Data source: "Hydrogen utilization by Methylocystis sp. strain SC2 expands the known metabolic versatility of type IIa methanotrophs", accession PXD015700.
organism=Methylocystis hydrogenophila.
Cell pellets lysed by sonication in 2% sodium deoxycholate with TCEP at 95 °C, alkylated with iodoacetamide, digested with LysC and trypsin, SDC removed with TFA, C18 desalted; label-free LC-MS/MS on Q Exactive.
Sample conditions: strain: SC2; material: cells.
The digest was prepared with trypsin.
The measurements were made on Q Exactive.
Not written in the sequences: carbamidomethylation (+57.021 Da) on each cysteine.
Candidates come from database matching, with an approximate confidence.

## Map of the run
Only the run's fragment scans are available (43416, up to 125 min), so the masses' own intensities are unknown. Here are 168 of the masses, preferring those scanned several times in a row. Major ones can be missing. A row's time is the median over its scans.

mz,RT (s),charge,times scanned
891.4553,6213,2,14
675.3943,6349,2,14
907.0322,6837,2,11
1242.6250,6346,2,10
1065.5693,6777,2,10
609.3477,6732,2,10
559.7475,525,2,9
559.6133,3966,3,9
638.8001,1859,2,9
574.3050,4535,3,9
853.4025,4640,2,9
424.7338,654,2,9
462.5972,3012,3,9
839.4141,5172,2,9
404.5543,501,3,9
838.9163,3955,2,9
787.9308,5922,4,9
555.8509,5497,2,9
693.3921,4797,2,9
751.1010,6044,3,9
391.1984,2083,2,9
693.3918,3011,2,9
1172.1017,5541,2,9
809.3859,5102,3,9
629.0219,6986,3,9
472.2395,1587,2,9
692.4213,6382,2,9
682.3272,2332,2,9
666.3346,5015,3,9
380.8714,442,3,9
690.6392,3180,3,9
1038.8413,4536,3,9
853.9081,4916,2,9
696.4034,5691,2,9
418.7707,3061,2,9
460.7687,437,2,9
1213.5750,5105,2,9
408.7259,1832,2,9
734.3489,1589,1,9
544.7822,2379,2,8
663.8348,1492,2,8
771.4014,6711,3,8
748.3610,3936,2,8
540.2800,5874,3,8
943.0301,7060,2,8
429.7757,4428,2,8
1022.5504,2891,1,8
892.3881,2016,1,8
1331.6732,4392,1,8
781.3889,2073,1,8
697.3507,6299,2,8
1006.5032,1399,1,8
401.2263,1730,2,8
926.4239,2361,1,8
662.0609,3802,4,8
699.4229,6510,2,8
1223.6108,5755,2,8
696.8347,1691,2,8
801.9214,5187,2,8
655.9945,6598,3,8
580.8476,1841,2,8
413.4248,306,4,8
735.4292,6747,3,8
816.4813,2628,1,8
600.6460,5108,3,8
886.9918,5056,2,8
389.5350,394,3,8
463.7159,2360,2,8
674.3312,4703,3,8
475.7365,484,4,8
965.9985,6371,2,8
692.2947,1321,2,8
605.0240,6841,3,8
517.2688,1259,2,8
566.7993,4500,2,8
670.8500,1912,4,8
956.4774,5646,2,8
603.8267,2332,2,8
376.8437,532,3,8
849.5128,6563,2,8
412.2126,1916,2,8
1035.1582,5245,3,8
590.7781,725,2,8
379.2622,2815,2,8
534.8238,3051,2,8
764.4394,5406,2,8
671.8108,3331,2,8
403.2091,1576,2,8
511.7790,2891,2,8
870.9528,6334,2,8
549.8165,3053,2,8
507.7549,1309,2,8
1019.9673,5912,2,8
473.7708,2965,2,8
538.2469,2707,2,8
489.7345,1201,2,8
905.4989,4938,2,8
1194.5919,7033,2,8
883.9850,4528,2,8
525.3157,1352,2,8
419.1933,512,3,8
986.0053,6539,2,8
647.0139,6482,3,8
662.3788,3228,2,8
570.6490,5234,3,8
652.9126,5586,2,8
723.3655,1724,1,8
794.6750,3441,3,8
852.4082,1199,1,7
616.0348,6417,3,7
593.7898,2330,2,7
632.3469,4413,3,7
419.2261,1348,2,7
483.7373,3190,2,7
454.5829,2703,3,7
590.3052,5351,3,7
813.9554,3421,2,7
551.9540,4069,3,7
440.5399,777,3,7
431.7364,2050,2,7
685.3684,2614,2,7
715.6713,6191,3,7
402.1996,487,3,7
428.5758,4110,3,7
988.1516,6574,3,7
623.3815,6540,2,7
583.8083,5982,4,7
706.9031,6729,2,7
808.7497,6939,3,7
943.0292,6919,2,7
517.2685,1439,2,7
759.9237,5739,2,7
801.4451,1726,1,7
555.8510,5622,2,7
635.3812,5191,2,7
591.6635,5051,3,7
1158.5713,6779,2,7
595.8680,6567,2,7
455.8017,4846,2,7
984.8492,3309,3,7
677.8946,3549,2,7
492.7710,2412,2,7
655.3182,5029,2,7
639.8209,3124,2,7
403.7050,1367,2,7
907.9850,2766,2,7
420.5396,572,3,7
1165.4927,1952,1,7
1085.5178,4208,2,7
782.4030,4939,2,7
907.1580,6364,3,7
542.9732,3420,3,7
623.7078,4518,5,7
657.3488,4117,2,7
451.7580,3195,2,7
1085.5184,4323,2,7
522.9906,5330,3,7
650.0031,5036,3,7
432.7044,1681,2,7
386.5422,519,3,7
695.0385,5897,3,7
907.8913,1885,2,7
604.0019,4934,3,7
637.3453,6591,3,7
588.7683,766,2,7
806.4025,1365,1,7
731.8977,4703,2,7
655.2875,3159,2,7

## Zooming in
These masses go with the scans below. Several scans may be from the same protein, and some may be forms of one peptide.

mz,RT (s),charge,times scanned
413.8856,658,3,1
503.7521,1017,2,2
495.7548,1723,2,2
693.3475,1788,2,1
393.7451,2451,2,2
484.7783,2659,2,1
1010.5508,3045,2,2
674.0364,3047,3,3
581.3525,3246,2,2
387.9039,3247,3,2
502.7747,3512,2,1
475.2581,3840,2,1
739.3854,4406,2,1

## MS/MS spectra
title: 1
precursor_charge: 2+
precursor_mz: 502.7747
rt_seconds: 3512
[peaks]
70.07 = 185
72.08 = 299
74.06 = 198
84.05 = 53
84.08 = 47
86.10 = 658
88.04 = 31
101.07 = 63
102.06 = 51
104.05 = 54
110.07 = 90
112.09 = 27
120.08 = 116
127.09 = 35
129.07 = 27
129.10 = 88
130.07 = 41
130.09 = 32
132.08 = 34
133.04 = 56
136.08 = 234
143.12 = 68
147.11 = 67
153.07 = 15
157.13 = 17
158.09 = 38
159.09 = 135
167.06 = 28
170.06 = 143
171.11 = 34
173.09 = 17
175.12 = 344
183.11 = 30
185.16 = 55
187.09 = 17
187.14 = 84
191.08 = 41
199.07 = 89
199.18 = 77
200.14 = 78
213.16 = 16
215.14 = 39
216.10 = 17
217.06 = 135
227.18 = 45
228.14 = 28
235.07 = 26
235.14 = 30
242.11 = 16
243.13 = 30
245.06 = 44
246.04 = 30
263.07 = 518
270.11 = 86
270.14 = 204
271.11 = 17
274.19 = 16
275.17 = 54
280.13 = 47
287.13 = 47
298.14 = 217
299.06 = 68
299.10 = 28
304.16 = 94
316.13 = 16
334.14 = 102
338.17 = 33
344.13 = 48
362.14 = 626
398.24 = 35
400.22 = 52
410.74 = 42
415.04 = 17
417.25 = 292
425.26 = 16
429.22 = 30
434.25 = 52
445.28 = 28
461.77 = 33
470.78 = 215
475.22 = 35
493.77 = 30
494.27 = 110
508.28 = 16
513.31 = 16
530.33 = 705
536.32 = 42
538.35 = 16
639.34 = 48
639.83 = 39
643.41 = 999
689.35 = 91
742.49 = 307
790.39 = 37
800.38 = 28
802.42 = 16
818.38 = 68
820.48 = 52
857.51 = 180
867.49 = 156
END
Rank 1: M[Oxidation]DVILLER (0.99)
Source protein: Large ribosomal subunit protein bL9 (rplI, A0ABX6EFB0, Methylocystis rosea)
Annotated peaks:
643.41 y5
530.33 y4
86.10 imm. L/I
362.14 b3
263.07 b2
175.12 y1
742.49 y6
72.08 imm. V
417.25 y3
298.14 b3-CH4SO
470.78 precursor-CH4SO(2+)
857.51 y7
334.14 a3
304.16 y2
199.07 b2-CH4SO
199.18 internal-IL-CO
185.16 internal-VI-CO
104.05 imm. M
84.05 imm. E-H2O
400.22 y3-NH3
102.06 imm. E
344.13 b3-H2O
287.13 y2-NH3
227.18 internal-IL
245.06 b2-H2O
215.14 internal-LE-CO
158.09 y1-NH3
475.22 b4
88.04 imm. D
243.13 internal-LE
493.77 precursor-H2O(2+)
112.09 imm. R-NH3
235.07 a2
513.31 y4-NH3
213.16 internal-VI

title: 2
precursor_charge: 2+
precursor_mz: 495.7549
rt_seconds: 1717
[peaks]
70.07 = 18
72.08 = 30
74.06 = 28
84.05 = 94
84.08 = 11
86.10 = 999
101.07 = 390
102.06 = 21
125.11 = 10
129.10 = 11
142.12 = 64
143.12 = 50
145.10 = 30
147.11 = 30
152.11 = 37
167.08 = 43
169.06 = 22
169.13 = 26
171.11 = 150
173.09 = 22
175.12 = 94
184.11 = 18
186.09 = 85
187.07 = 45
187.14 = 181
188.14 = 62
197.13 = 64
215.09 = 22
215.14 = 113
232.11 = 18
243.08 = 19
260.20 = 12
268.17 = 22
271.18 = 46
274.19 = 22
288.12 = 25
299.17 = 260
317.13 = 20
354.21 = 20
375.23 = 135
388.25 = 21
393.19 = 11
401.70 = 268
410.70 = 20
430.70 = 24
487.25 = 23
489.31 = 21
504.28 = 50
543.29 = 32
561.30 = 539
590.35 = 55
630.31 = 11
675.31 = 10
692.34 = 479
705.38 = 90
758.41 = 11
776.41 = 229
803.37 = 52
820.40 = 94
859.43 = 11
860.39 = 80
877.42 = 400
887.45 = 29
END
Rank 1: LGQMGETVR (0.99)
Source protein: Large ribosomal subunit protein bL9 (rplI, A0ABX6EFB0, Methylocystis rosea)
Annotated peaks:
86.10 imm. L/I
561.30 y5
692.34 y6
877.42 y8
101.07 imm. Q
401.70 y7-H2O(2+)
299.17 b3
171.11 b2
375.23 y3
175.12 y1
84.05 imm. E-H2O
820.40 y7
186.09 internal-GQ
860.39 y8-NH3
803.37 y7-NH3
504.28 y4
143.12 a2
271.18 a3
187.07 internal-GE
543.29 y5-H2O
72.08 imm. V
74.06 imm. T
288.12 internal-GET
430.70 y8-NH3(2+)
274.19 y2
169.06 internal-GE-H2O
102.06 imm. E
317.13 internal-GQM
410.70 y7(2+)
675.31 y6-NH3

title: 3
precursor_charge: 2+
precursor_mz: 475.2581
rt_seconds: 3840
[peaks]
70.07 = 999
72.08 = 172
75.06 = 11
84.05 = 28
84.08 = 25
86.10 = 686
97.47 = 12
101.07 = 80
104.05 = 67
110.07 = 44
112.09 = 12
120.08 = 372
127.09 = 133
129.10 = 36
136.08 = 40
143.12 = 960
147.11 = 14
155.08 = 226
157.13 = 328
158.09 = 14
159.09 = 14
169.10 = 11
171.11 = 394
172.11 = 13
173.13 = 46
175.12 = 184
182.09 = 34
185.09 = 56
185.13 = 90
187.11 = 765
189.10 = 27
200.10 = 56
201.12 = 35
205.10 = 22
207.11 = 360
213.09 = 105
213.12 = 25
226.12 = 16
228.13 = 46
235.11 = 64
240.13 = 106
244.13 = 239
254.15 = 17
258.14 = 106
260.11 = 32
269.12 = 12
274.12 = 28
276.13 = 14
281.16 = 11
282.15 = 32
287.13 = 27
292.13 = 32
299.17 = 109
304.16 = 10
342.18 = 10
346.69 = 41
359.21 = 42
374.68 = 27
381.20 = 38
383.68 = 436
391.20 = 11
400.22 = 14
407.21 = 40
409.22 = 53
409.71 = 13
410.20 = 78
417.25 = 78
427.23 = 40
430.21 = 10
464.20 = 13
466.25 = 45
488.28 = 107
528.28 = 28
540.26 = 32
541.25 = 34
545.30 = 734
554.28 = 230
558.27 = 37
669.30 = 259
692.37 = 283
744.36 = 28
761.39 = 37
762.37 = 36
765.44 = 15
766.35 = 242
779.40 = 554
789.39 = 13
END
Rank 1: GLSFGALER (0.99)
Source protein: Acyl-CoA dehydrogenase (EHO51_11180, A0A3G8M5X9, Methylocystis rosea)
Annotated peaks:
143.12 a2
545.30 y5
86.10 imm. L/I
779.40 y7
171.11 b2
120.08 imm. F
207.11 internal-SF-CO
157.13 internal-AL-CO
692.37 y6
175.12 y1
488.28 y4
240.13 b3-H2O
258.14 b3
185.13 internal-AL
417.25 y3
235.11 internal-SF
173.13 internal-LS-CO
466.25 precursor-H2O(2+)
346.69 y6(2+)
381.20 y7-H2O(2+)
761.39 y7-H2O
762.37 y7-NH3
201.12 internal-LS
292.13 internal-SFG
84.05 imm. E-H2O
274.12 internal-SFG-H2O
528.28 y5-NH3
287.13 y2-NH3
205.10 internal-FG
158.09 y1-NH3
400.22 y3-NH3
276.13 internal-FGA
112.09 imm. R-NH3
304.16 y2

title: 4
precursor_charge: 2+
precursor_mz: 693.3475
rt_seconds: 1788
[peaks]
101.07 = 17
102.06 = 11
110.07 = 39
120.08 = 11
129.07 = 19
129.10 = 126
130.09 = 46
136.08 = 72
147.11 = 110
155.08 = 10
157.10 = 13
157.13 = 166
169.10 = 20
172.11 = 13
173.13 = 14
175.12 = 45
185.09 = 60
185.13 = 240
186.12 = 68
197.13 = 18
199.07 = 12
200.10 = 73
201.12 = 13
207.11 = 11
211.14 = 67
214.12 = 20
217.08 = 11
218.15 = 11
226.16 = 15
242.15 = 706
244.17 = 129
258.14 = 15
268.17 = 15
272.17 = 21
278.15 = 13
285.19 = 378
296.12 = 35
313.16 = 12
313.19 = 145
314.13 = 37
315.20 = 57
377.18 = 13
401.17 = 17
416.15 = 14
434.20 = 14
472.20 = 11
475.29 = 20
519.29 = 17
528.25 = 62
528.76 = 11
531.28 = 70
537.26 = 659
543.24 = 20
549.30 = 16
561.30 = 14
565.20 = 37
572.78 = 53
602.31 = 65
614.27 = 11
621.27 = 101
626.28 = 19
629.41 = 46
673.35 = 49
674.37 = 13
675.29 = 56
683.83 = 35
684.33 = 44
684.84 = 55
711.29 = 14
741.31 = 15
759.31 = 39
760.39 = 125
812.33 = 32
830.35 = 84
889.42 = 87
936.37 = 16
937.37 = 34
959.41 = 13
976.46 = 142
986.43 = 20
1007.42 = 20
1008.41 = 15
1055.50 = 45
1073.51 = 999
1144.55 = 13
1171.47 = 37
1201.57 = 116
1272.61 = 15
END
Rank 1: LAGAPSESAASEAPK (0.99)
Source protein: FMN-binding protein (nosR, A0A9W6GYX7, Methylocystis echinoides)
Annotated peaks:
1073.51 y11
242.15 b3
537.26 y11(2+)
285.19 a4
185.13 b2
157.13 a2
313.19 b4
976.46 y10
244.17 y2
129.10 y1-H2O
760.39 y8
1201.57 y13
147.11 y1
889.42 y9
200.10 internal-AGA
531.28 y5
602.31 y6
528.25 y11-H2O(2+)
185.09 internal-PS
315.20 y3
572.78 y12(2+)
673.35 y7
130.09 y1-NH3
1055.50 y11-H2O
314.13 internal-PSE
296.12 internal-PSE-H2O
169.10 internal-AP
543.24 internal-PSESAA
129.07 internal-AG
101.07 internal-AG-CO
401.17 internal-PSES
226.16 y2-H2O
1272.61 y14
1144.55 y12
157.10 internal-PS-CO
199.07 internal-SE-H2O
102.06 imm. E
472.20 internal-PSESA
217.08 internal-SE

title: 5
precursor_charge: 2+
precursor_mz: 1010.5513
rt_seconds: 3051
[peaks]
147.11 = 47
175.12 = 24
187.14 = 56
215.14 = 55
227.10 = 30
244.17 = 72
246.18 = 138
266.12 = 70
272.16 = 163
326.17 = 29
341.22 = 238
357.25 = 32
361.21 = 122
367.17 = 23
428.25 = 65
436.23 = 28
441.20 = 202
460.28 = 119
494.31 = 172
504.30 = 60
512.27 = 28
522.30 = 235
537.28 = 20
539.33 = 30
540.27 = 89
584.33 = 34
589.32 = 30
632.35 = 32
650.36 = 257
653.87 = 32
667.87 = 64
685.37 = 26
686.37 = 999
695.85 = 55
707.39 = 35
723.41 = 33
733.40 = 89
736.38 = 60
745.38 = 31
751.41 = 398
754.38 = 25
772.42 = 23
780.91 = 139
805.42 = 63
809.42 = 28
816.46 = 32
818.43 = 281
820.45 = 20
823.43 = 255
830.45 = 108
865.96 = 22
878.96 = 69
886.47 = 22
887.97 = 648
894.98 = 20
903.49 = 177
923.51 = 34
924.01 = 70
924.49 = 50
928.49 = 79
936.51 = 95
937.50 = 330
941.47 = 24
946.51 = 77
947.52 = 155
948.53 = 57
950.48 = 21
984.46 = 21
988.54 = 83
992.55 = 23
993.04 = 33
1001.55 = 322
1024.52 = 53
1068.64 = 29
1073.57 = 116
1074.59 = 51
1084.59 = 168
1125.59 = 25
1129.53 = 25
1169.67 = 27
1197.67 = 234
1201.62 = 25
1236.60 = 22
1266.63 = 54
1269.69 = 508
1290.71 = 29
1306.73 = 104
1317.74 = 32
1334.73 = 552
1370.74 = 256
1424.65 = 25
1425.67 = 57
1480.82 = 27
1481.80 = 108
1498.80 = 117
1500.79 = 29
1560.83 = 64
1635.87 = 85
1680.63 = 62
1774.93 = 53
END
Rank 1: TLGLHQTPVHLHPEVDVK (0.99)
Source protein: Large ribosomal subunit protein bL9 (rplI, A0ABX6EFB0, Methylocystis rosea)
Annotated peaks:
686.37 y6
887.97 b16(2+)
1334.73 b12
1269.69 y11
751.41 b7
937.50 b17(2+)
1001.55 precursor-H2O(2+)
818.43 y14(2+)
650.36 b6
1370.74 y12
823.43 y7
522.30 b5
1197.67 b11
441.20 internal-PEVD
903.49 y16(2+)
494.31 a5
1084.59 b10
272.16 b3
947.52 b9
780.91 b14(2+)
246.18 y2
361.21 y3
460.28 y4
1498.80 y13
1073.57 y9
830.45 b15(2+)
936.51 y8
540.27 internal-PEVDV
733.40 b7-H2O
1635.87 y14
928.49 b17-H2O(2+)
244.17 a3
266.12 internal-HQ
878.96 b16-H2O(2+)
1560.83 b14
667.87 b12(2+)
805.42 y7-H2O
504.30 b5-H2O
187.14 a2
215.14 b2
1774.93 b16
147.11 y1
707.39 b13-H2O(2+)
584.33 internal-PVHLH
723.41 a7
632.35 b6-H2O
227.10 internal-PE
589.32 y5
326.17 internal-PEV
809.42 y14-H2O(2+)
436.23 internal-GLHQ
1169.67 a11
367.17 internal-HQT
772.42 b14-NH3(2+)
865.96 y15-H2O(2+)
894.98 y16-NH3(2+)

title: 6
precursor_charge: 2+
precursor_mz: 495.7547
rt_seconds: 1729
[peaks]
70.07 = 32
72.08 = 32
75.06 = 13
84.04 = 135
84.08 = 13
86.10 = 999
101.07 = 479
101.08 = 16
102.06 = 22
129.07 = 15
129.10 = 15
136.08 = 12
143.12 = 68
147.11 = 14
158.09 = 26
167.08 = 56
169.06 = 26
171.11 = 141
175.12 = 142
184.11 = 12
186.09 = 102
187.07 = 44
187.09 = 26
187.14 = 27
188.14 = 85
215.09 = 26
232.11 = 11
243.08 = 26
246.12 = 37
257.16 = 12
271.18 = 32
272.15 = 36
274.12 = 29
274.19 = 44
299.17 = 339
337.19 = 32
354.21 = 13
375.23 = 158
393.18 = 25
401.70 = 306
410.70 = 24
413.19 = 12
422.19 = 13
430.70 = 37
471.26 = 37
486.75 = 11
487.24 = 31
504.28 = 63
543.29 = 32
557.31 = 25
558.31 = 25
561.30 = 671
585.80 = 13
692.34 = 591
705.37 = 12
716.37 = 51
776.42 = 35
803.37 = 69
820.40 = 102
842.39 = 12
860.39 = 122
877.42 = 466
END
The same precursor as scan 2 and at about the same time. The peaks in common include scan 2's y2, y3, y4, y5, y6, y7, y7(2+) and y8.
Rank 1: LGQMGETVR (0.99)
Source protein: Large ribosomal subunit protein bL9 (rplI, A0ABX6EFB0, Methylocystis rosea)
Annotated peaks:
86.10 imm. L/I
561.30 y5
692.34 y6
101.07 imm. Q
877.42 y8
299.17 b3
401.70 y7-H2O(2+)
375.23 y3
175.12 y1
171.11 b2
84.04 imm. E-H2O
860.39 y8-NH3
820.40 y7
186.09 internal-GQ
803.37 y7-NH3
143.12 a2
504.28 y4
274.19 y2
187.07 internal-GE
430.70 y8-NH3(2+)
272.15 y5-H2O(2+)
72.08 imm. V
271.18 a3
543.29 y5-H2O
487.24 precursor-NH3(2+)
158.09 y1-NH3
169.06 internal-GE-H2O
410.70 y7(2+)
102.06 imm. E
257.16 y2-NH3
413.19 b4-NH3
486.75 precursor-H2O(2+)

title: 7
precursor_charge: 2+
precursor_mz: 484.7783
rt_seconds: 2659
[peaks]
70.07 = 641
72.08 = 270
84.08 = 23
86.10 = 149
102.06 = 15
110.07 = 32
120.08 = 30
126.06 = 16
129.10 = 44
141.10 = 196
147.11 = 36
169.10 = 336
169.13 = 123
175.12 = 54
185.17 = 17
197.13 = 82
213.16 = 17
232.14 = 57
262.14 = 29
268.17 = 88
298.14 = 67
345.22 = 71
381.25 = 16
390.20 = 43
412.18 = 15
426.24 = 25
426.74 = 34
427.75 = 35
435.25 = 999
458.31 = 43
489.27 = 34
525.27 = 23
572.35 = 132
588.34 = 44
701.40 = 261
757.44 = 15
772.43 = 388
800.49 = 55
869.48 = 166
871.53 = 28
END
Rank 1: VPAENLIGR (0.99)
Source protein: a variant or close relative of Acyl-CoA dehydrogenase (EHO51_11180, A0A3G8M5X9, Methylocystis rosea)
Annotated peaks:
435.25 y8(2+)
70.07 imm. P
772.43 y7
169.10 internal-PA
72.08 imm. V
701.40 y6
141.10 internal-PA-CO
869.48 y8
86.10 imm. L/I
572.35 y5
169.13 a2
268.17 b3
197.13 b2
345.22 y3
298.14 internal-PAE
232.14 y2
175.12 y1
458.31 y4
426.74 y8-NH3(2+)
426.24 y8-H2O(2+)
525.27 internal-PAENL
412.18 internal-PAEN
102.06 imm. E

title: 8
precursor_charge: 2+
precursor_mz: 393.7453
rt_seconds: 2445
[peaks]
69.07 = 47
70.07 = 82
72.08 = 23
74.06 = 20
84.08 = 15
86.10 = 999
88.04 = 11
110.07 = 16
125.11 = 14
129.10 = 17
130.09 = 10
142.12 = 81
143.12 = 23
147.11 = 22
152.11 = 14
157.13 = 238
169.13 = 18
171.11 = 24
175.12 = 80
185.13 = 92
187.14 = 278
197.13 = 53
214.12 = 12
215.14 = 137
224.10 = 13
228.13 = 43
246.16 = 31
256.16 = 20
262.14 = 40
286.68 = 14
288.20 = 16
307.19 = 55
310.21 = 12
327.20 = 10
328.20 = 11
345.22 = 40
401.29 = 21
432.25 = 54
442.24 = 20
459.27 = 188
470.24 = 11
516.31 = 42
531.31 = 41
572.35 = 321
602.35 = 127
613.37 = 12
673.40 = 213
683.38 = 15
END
Rank 1: ITINVAR (0.95)
Source protein: Large ribosomal subunit protein bL9 (rplI, A0ABX6EFB0, Methylocystis rosea)
Annotated peaks:
86.10 imm. L/I
572.35 y5
187.14 a2
673.40 y6
459.27 y4
215.14 b2
175.12 y1
197.13 b2-H2O
228.13 internal-IN
345.22 y3
246.16 y2
171.11 internal-VA
143.12 internal-VA-CO
72.08 imm. V
74.06 imm. T
442.24 y4-NH3
286.68 y5(2+)
214.12 internal-NV
310.21 b3-H2O
328.20 y3-NH3
327.20 internal-INV

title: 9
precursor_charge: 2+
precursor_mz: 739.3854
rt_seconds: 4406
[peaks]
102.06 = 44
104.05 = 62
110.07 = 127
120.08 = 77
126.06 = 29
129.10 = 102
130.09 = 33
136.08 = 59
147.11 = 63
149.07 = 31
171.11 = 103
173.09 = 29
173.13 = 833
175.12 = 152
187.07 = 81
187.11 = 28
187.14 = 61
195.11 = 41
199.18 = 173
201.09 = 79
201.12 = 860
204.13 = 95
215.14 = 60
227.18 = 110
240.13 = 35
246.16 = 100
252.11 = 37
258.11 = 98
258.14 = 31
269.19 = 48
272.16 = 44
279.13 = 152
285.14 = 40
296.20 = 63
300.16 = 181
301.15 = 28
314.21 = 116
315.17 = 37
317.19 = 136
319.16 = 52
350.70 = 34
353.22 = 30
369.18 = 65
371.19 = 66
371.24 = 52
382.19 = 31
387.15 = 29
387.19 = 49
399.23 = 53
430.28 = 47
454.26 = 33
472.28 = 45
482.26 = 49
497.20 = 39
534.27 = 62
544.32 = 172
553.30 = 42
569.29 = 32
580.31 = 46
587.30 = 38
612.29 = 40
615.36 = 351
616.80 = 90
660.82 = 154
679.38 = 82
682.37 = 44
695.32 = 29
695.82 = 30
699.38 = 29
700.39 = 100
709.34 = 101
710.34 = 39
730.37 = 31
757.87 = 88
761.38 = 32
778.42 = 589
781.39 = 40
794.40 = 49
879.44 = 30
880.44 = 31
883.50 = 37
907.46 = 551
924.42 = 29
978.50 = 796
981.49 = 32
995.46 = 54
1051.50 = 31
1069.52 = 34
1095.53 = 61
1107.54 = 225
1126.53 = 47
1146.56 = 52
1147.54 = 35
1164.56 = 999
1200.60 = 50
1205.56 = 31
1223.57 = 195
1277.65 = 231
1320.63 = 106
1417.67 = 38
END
Rank 1: SLLGEAEYANLAAR (0.99)
Source protein: FMN-binding protein (nosR, A0A9W6GYX7, Methylocystis echinoides)
Annotated peaks:
1164.56 y11
201.12 b2
173.13 a2
978.50 y9
778.42 y7
907.46 y8
615.36 y6
1277.65 y12
1107.54 y10
300.16 internal-LGE
544.32 y5
175.12 y1
317.19 y3
314.21 b3
171.11 internal-LG
246.16 y2
258.11 internal-GEA
187.07 internal-GE
201.09 internal-EA
296.20 b3-H2O
136.08 imm. Y
1146.56 y11-H2O
482.26 b5-H2O
430.28 y4
102.06 imm. E
553.30 b6-H2O
1147.54 y11-NH3
353.22 b4-H2O
173.09 internal-EA-CO
387.15 internal-GEAE
Likely co-fragmented peptide: ILSSVEAPPPPGGSMDVGQTFK, charge 3, m/z 738.71; its peaks: y1 147.11, b2 227.18, y5 580.31, y6 679.38, b7 700.39, y7 794.40, y12 1223.57, y13 1320.63

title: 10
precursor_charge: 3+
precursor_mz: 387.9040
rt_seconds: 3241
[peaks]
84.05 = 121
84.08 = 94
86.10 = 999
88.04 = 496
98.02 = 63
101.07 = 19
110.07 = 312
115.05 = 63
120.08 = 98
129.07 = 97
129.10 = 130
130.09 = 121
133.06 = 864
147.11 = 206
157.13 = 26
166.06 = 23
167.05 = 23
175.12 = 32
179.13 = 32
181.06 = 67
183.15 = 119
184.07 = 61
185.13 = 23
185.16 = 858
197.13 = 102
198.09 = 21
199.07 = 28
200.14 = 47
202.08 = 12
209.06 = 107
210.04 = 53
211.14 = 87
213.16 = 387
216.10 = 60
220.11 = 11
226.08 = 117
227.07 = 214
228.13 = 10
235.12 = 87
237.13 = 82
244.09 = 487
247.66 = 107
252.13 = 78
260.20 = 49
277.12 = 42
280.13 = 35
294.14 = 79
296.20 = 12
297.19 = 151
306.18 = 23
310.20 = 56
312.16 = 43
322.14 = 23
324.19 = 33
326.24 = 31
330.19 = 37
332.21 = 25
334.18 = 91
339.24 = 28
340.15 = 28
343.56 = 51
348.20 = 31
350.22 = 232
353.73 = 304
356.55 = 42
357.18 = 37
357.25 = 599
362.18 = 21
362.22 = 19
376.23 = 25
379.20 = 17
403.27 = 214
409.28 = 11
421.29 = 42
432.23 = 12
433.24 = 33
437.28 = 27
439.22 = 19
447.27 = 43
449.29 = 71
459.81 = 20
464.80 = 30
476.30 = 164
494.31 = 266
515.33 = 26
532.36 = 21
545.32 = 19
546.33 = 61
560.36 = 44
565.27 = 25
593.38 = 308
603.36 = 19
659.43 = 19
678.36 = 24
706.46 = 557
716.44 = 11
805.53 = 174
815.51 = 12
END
Rank 1: DQIVLVHPIK (0.99)
Source protein: Large ribosomal subunit protein bL9 (rplI, A0ABX6EFB0, Methylocystis rosea)
Annotated peaks:
86.10 imm. L/I
185.16 internal-IV-CO
357.25 y3
706.46 y6
88.04 a1
244.09 b2
213.16 internal-IV
110.07 imm. H
593.38 y5
353.73 y6(2+)
494.31 y4
350.22 internal-LVH
403.27 y7(2+)
227.07 b2-NH3
147.11 y1
805.53 y7
476.30 y4-H2O
297.19 y5(2+)
129.10 y1-H2O
130.09 y1-NH3
84.05 imm. Q-NH3
183.15 internal-PI-CO
226.08 b2-H2O
247.66 y4(2+)
84.08 imm. K-NH3
211.14 internal-PI
235.12 internal-HP
237.13 internal-VH
449.29 internal-VLVH
216.10 a2
260.20 y2
447.27 internal-LVHP
357.18 b3
179.13 y3(2+)
348.20 internal-HPI
326.24 internal-IVL
339.24 y3-H2O
340.15 b3-NH3
515.33 y9-NH3(2+)
459.81 y8(2+)
439.22 b4-NH3
101.07 imm. Q

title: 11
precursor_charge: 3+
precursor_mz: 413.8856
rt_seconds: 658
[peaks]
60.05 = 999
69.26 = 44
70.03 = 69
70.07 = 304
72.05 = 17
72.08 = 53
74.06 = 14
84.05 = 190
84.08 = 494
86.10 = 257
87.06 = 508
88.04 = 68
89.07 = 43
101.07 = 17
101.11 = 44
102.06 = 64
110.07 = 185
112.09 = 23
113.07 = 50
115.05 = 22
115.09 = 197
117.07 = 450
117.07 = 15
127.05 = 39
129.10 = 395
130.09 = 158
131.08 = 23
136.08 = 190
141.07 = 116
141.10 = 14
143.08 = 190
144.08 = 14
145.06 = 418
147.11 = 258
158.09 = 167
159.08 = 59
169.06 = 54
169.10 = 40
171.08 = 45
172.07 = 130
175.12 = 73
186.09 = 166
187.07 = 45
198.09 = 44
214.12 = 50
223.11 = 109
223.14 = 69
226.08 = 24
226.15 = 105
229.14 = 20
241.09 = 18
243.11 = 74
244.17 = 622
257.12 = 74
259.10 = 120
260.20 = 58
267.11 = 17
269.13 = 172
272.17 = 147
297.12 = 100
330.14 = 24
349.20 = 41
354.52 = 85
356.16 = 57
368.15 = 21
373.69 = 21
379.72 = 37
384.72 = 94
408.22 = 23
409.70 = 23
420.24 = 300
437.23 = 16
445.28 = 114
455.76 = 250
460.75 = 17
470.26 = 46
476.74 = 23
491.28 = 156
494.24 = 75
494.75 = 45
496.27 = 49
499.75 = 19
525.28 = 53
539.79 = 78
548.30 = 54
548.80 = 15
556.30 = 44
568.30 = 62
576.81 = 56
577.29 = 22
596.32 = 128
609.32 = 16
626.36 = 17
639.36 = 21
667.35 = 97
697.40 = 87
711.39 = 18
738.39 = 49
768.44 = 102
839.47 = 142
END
Rank 1: SGNAAAAARPEPK (0.99)
Source protein: FMN-binding protein (nosR, A0A9W6GYX7, Methylocystis echinoides)
Annotated peaks:
60.05 a1
244.17 y2
87.06 imm. N
84.08 imm. K-NH3
117.07 a2
145.06 b2
129.10 y1-H2O
70.07 imm. P
420.24 y8(2+)
147.11 y1
455.76 y9(2+)
115.09 internal-AA-CO
143.08 internal-AA
84.05 imm. E-H2O
158.09 internal-NA-CO
186.09 internal-NA
130.09 y1-NH3
491.28 y10(2+)
839.47 y8
172.07 internal-GN
259.10 b3
226.15 y2-H2O
768.44 y7
384.72 y7(2+)
697.40 y6
539.79 y11-NH3(2+)
257.12 internal-NAA
243.11 internal-GNA
102.06 imm. E
568.30 y12-NH3(2+)
576.81 y12(2+)
548.30 y11(2+)
214.12 internal-AAA
470.26 y4
101.11 imm. K
349.20 y6(2+)
127.05 b2-H2O
330.14 b4
112.09 imm. R-NH3
241.09 b3-H2O
626.36 y5
144.08 internal-GN-CO
74.06 y1(2+)

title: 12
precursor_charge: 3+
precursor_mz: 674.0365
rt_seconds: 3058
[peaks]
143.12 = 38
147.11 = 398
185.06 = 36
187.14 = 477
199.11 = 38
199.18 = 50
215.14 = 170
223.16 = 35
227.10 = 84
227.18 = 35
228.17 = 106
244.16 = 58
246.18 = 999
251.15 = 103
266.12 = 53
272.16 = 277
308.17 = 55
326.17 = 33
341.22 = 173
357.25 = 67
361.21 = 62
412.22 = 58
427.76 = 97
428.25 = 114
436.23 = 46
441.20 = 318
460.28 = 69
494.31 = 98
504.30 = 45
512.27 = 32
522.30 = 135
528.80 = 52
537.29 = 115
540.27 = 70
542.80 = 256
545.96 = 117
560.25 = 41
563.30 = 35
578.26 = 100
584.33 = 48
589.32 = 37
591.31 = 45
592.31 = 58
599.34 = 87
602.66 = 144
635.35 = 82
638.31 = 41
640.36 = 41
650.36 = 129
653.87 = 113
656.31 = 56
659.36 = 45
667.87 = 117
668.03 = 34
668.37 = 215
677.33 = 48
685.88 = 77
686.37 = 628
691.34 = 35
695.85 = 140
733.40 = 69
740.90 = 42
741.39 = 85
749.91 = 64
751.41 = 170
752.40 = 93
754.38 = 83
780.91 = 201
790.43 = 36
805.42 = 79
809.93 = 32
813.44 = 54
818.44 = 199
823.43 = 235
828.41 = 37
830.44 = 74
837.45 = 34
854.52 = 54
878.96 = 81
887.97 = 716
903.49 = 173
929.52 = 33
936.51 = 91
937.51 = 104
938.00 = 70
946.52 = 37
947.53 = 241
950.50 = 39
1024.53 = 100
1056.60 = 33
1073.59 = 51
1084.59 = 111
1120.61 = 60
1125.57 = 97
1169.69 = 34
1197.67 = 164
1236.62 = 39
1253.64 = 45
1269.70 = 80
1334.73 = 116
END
Same neutral mass as scan 5, at another charge and at about the same time. The peaks in common include that scan's y4, y5, y6, y7, y8, y11, y14(2+) and y16(2+).
Rank 1: TLGLHQTPVHLHPEVDVK (0.99)
Source protein: Large ribosomal subunit protein bL9 (rplI, A0ABX6EFB0, Methylocystis rosea)
Annotated peaks:
246.18 y2
887.97 b16(2+)
686.37 y6
187.14 a2
147.11 y1
441.20 internal-PEVD
272.16 b3
542.80 b10(2+)
947.53 b9
823.43 y7
668.37 precursor-NH3(3+)
818.44 y14(2+)
903.49 y16(2+)
751.41 b7
215.14 b2
1197.67 b11
602.66 y16(3+)
522.30 b5
650.36 b6
667.87 b12(2+)
1334.73 b12
537.29 y9(2+)
1084.59 b10
228.17 y2-H2O
937.51 y8 M+1
251.15 internal-LH
494.31 a5
936.51 y8
599.34 b11(2+)
741.39 y13-NH3(2+)
227.10 internal-PE
635.35 y11(2+)
878.96 b16-H2O(2+)
1269.70 y11
805.42 y7-H2O
685.88 y12(2+)
830.44 b15(2+)
540.27 internal-PEVDV
460.28 y4
733.40 b7-H2O
749.91 y13(2+)
361.21 y3
244.16 a3
412.22 y7(2+)
308.17 internal-GLH
266.12 internal-HQ
584.33 internal-PVHLH
436.23 internal-GLHQ
504.30 b5-H2O
659.36 b12-NH3(2+)
740.90 y13-H2O(2+)
199.11 internal-TP
589.32 y5
223.16 internal-LH-CO
668.03 precursor-H2O(3+)
1169.69 a11
1056.60 a10
326.17 internal-PEV
929.52 b9-H2O

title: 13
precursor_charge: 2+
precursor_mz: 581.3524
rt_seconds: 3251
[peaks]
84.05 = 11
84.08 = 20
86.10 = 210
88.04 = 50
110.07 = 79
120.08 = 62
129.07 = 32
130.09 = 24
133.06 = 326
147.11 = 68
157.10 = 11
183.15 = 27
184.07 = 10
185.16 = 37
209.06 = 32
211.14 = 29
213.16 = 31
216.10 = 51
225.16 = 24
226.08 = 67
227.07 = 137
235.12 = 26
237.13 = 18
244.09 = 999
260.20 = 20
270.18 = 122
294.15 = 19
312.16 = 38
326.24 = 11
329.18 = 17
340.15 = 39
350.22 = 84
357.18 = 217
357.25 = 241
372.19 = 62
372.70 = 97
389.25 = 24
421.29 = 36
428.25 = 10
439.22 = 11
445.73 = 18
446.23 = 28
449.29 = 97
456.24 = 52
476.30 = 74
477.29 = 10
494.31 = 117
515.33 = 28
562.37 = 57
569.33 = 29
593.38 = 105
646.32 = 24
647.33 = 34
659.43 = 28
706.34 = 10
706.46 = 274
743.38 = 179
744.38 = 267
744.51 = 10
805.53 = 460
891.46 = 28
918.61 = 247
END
Same neutral mass as scan 10, at another charge and at about the same time. Shared peaks include that scan's b3, y1, y2, y3, y4, y5, y6 and y7.
Rank 1: DQIVLVHPIK (0.99)
Source protein: Large ribosomal subunit protein bL9 (rplI, A0ABX6EFB0, Methylocystis rosea)
Annotated peaks:
244.09 b2
805.53 y7
706.46 y6
918.61 y8
357.25 y3
357.18 b3
86.10 imm. L/I
227.07 b2-NH3
494.31 y4
593.38 y5
449.29 internal-VLVH
350.22 internal-LVH
110.07 imm. H
476.30 y4-H2O
147.11 y1
226.08 b2-H2O
456.24 b4
216.10 a2
88.04 a1
340.15 b3-NH3
185.16 internal-IV-CO
213.16 internal-IV
211.14 internal-PI
569.33 b5
515.33 y9-NH3(2+)
183.15 internal-PI-CO
235.12 internal-HP
130.09 y1-NH3
84.08 imm. K-NH3
260.20 y2
237.13 internal-VH
329.18 a3
84.05 imm. Q-NH3
326.24 internal-IVL
439.22 b4-NH3
428.25 a4

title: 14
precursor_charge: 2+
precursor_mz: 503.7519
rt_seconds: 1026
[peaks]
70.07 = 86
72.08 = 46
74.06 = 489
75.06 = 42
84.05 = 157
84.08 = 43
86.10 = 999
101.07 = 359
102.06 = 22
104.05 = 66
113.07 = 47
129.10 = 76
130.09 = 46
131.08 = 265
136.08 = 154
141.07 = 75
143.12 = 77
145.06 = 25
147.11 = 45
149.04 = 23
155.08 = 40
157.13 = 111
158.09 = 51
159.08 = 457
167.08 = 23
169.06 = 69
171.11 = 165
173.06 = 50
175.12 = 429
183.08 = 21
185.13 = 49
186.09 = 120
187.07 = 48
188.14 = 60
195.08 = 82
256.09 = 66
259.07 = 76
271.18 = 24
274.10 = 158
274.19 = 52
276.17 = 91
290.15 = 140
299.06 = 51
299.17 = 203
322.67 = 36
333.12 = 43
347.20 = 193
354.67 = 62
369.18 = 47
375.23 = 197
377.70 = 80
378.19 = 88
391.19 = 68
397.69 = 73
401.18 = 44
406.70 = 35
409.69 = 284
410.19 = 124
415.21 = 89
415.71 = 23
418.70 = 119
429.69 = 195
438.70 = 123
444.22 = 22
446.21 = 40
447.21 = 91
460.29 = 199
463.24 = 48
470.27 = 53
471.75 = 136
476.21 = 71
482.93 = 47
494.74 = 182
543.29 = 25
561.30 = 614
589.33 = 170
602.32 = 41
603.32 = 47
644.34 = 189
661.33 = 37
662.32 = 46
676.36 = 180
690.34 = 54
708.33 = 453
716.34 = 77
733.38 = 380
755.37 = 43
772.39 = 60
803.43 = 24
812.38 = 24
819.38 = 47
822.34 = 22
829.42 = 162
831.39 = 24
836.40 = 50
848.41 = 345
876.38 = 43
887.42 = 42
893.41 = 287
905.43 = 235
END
Relative to scan 2, the neutral mass is about 15.99 Da heavier. The peaks in common include that scan's b2, b3, y1, y2, y3 and y5. Moved by the same mass, divided by the ion's charge: that scan's y6 to 708.33, y7 to 836.40, y7(2+) to 418.70, y8 to 893.41.
Rank 1: LGQM[Oxidation]GETVR (0.99)
Source protein: Large ribosomal subunit protein bL9 (rplI, A0ABX6EFB0, Methylocystis rosea)
Annotated peaks:
86.10 imm. L/I
561.30 y5
74.06 imm. T
708.33 y6
175.12 y1
101.07 imm. Q
893.41 y8
409.69 y7-H2O(2+)
299.17 b3
375.23 y3
644.34 y6-CH4SO
494.74 precursor-H2O(2+)
171.11 b2
829.42 y8-CH4SO
84.05 imm. E-H2O
471.75 precursor-CH4SO(2+)
410.19 y7-NH3(2+)
438.70 y8-NH3(2+)
418.70 y7(2+)
447.21 y8(2+)
415.21 y8-CH4SO(2+)
143.12 a2
104.05 imm. M
354.67 y6(2+)
772.39 y7-CH4SO
274.19 y2
158.09 y1-NH3
836.40 y7
72.08 imm. V
333.12 internal-GQM[Oxidation]
876.38 y8-NH3
446.21 b4
322.67 y6-CH4SO(2+)
543.29 y5-H2O
271.18 a3
102.06 imm. E

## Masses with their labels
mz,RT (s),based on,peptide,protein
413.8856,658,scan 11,SGNAAAAARPEPK,nosR
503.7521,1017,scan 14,LGQM[Oxidation]GETVR,rplI
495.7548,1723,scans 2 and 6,LGQMGETVR,rplI
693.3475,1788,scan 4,LAGAPSESAASEAPK,nosR
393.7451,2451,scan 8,ITINVAR,rplI
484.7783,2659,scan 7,VPAENLIGR,a variant or close relative of Acyl-CoA dehydrogenase (A0A3G8M5X9)
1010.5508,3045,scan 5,TLGLHQTPVHLHPEVDVK,rplI
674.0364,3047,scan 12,TLGLHQTPVHLHPEVDVK,rplI
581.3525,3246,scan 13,DQIVLVHPIK,rplI
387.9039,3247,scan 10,DQIVLVHPIK,rplI
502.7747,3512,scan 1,M[Oxidation]DVILLER,rplI
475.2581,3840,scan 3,GLSFGALER,Acyl-CoA dehydrogenase (A0A3G8M5X9)
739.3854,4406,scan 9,SLLGEAEYANLAAR,nosR

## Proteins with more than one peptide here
- Scans 1, 2, 5, 6, 8, 10, 12, 13 and 14: 5 peptides of Large ribosomal subunit protein bL9 (rplI, A0ABX6EFB0, Methylocystis rosea). These scans cover residues 1-8, 12-20 and 112-146 of its 187 residues.
- Scans 3 and 7: 2 peptides of Acyl-CoA dehydrogenase (EHO51_11180, A0A3G8M5X9, Methylocystis rosea) or of its close relatives.
- Scans 4, 9 and 11: 3 peptides of FMN-binding protein (nosR, A0A9W6GYX7, Methylocystis echinoides). These scans cover residues 138-152, 189-201 and 223-236 of its 694 residues.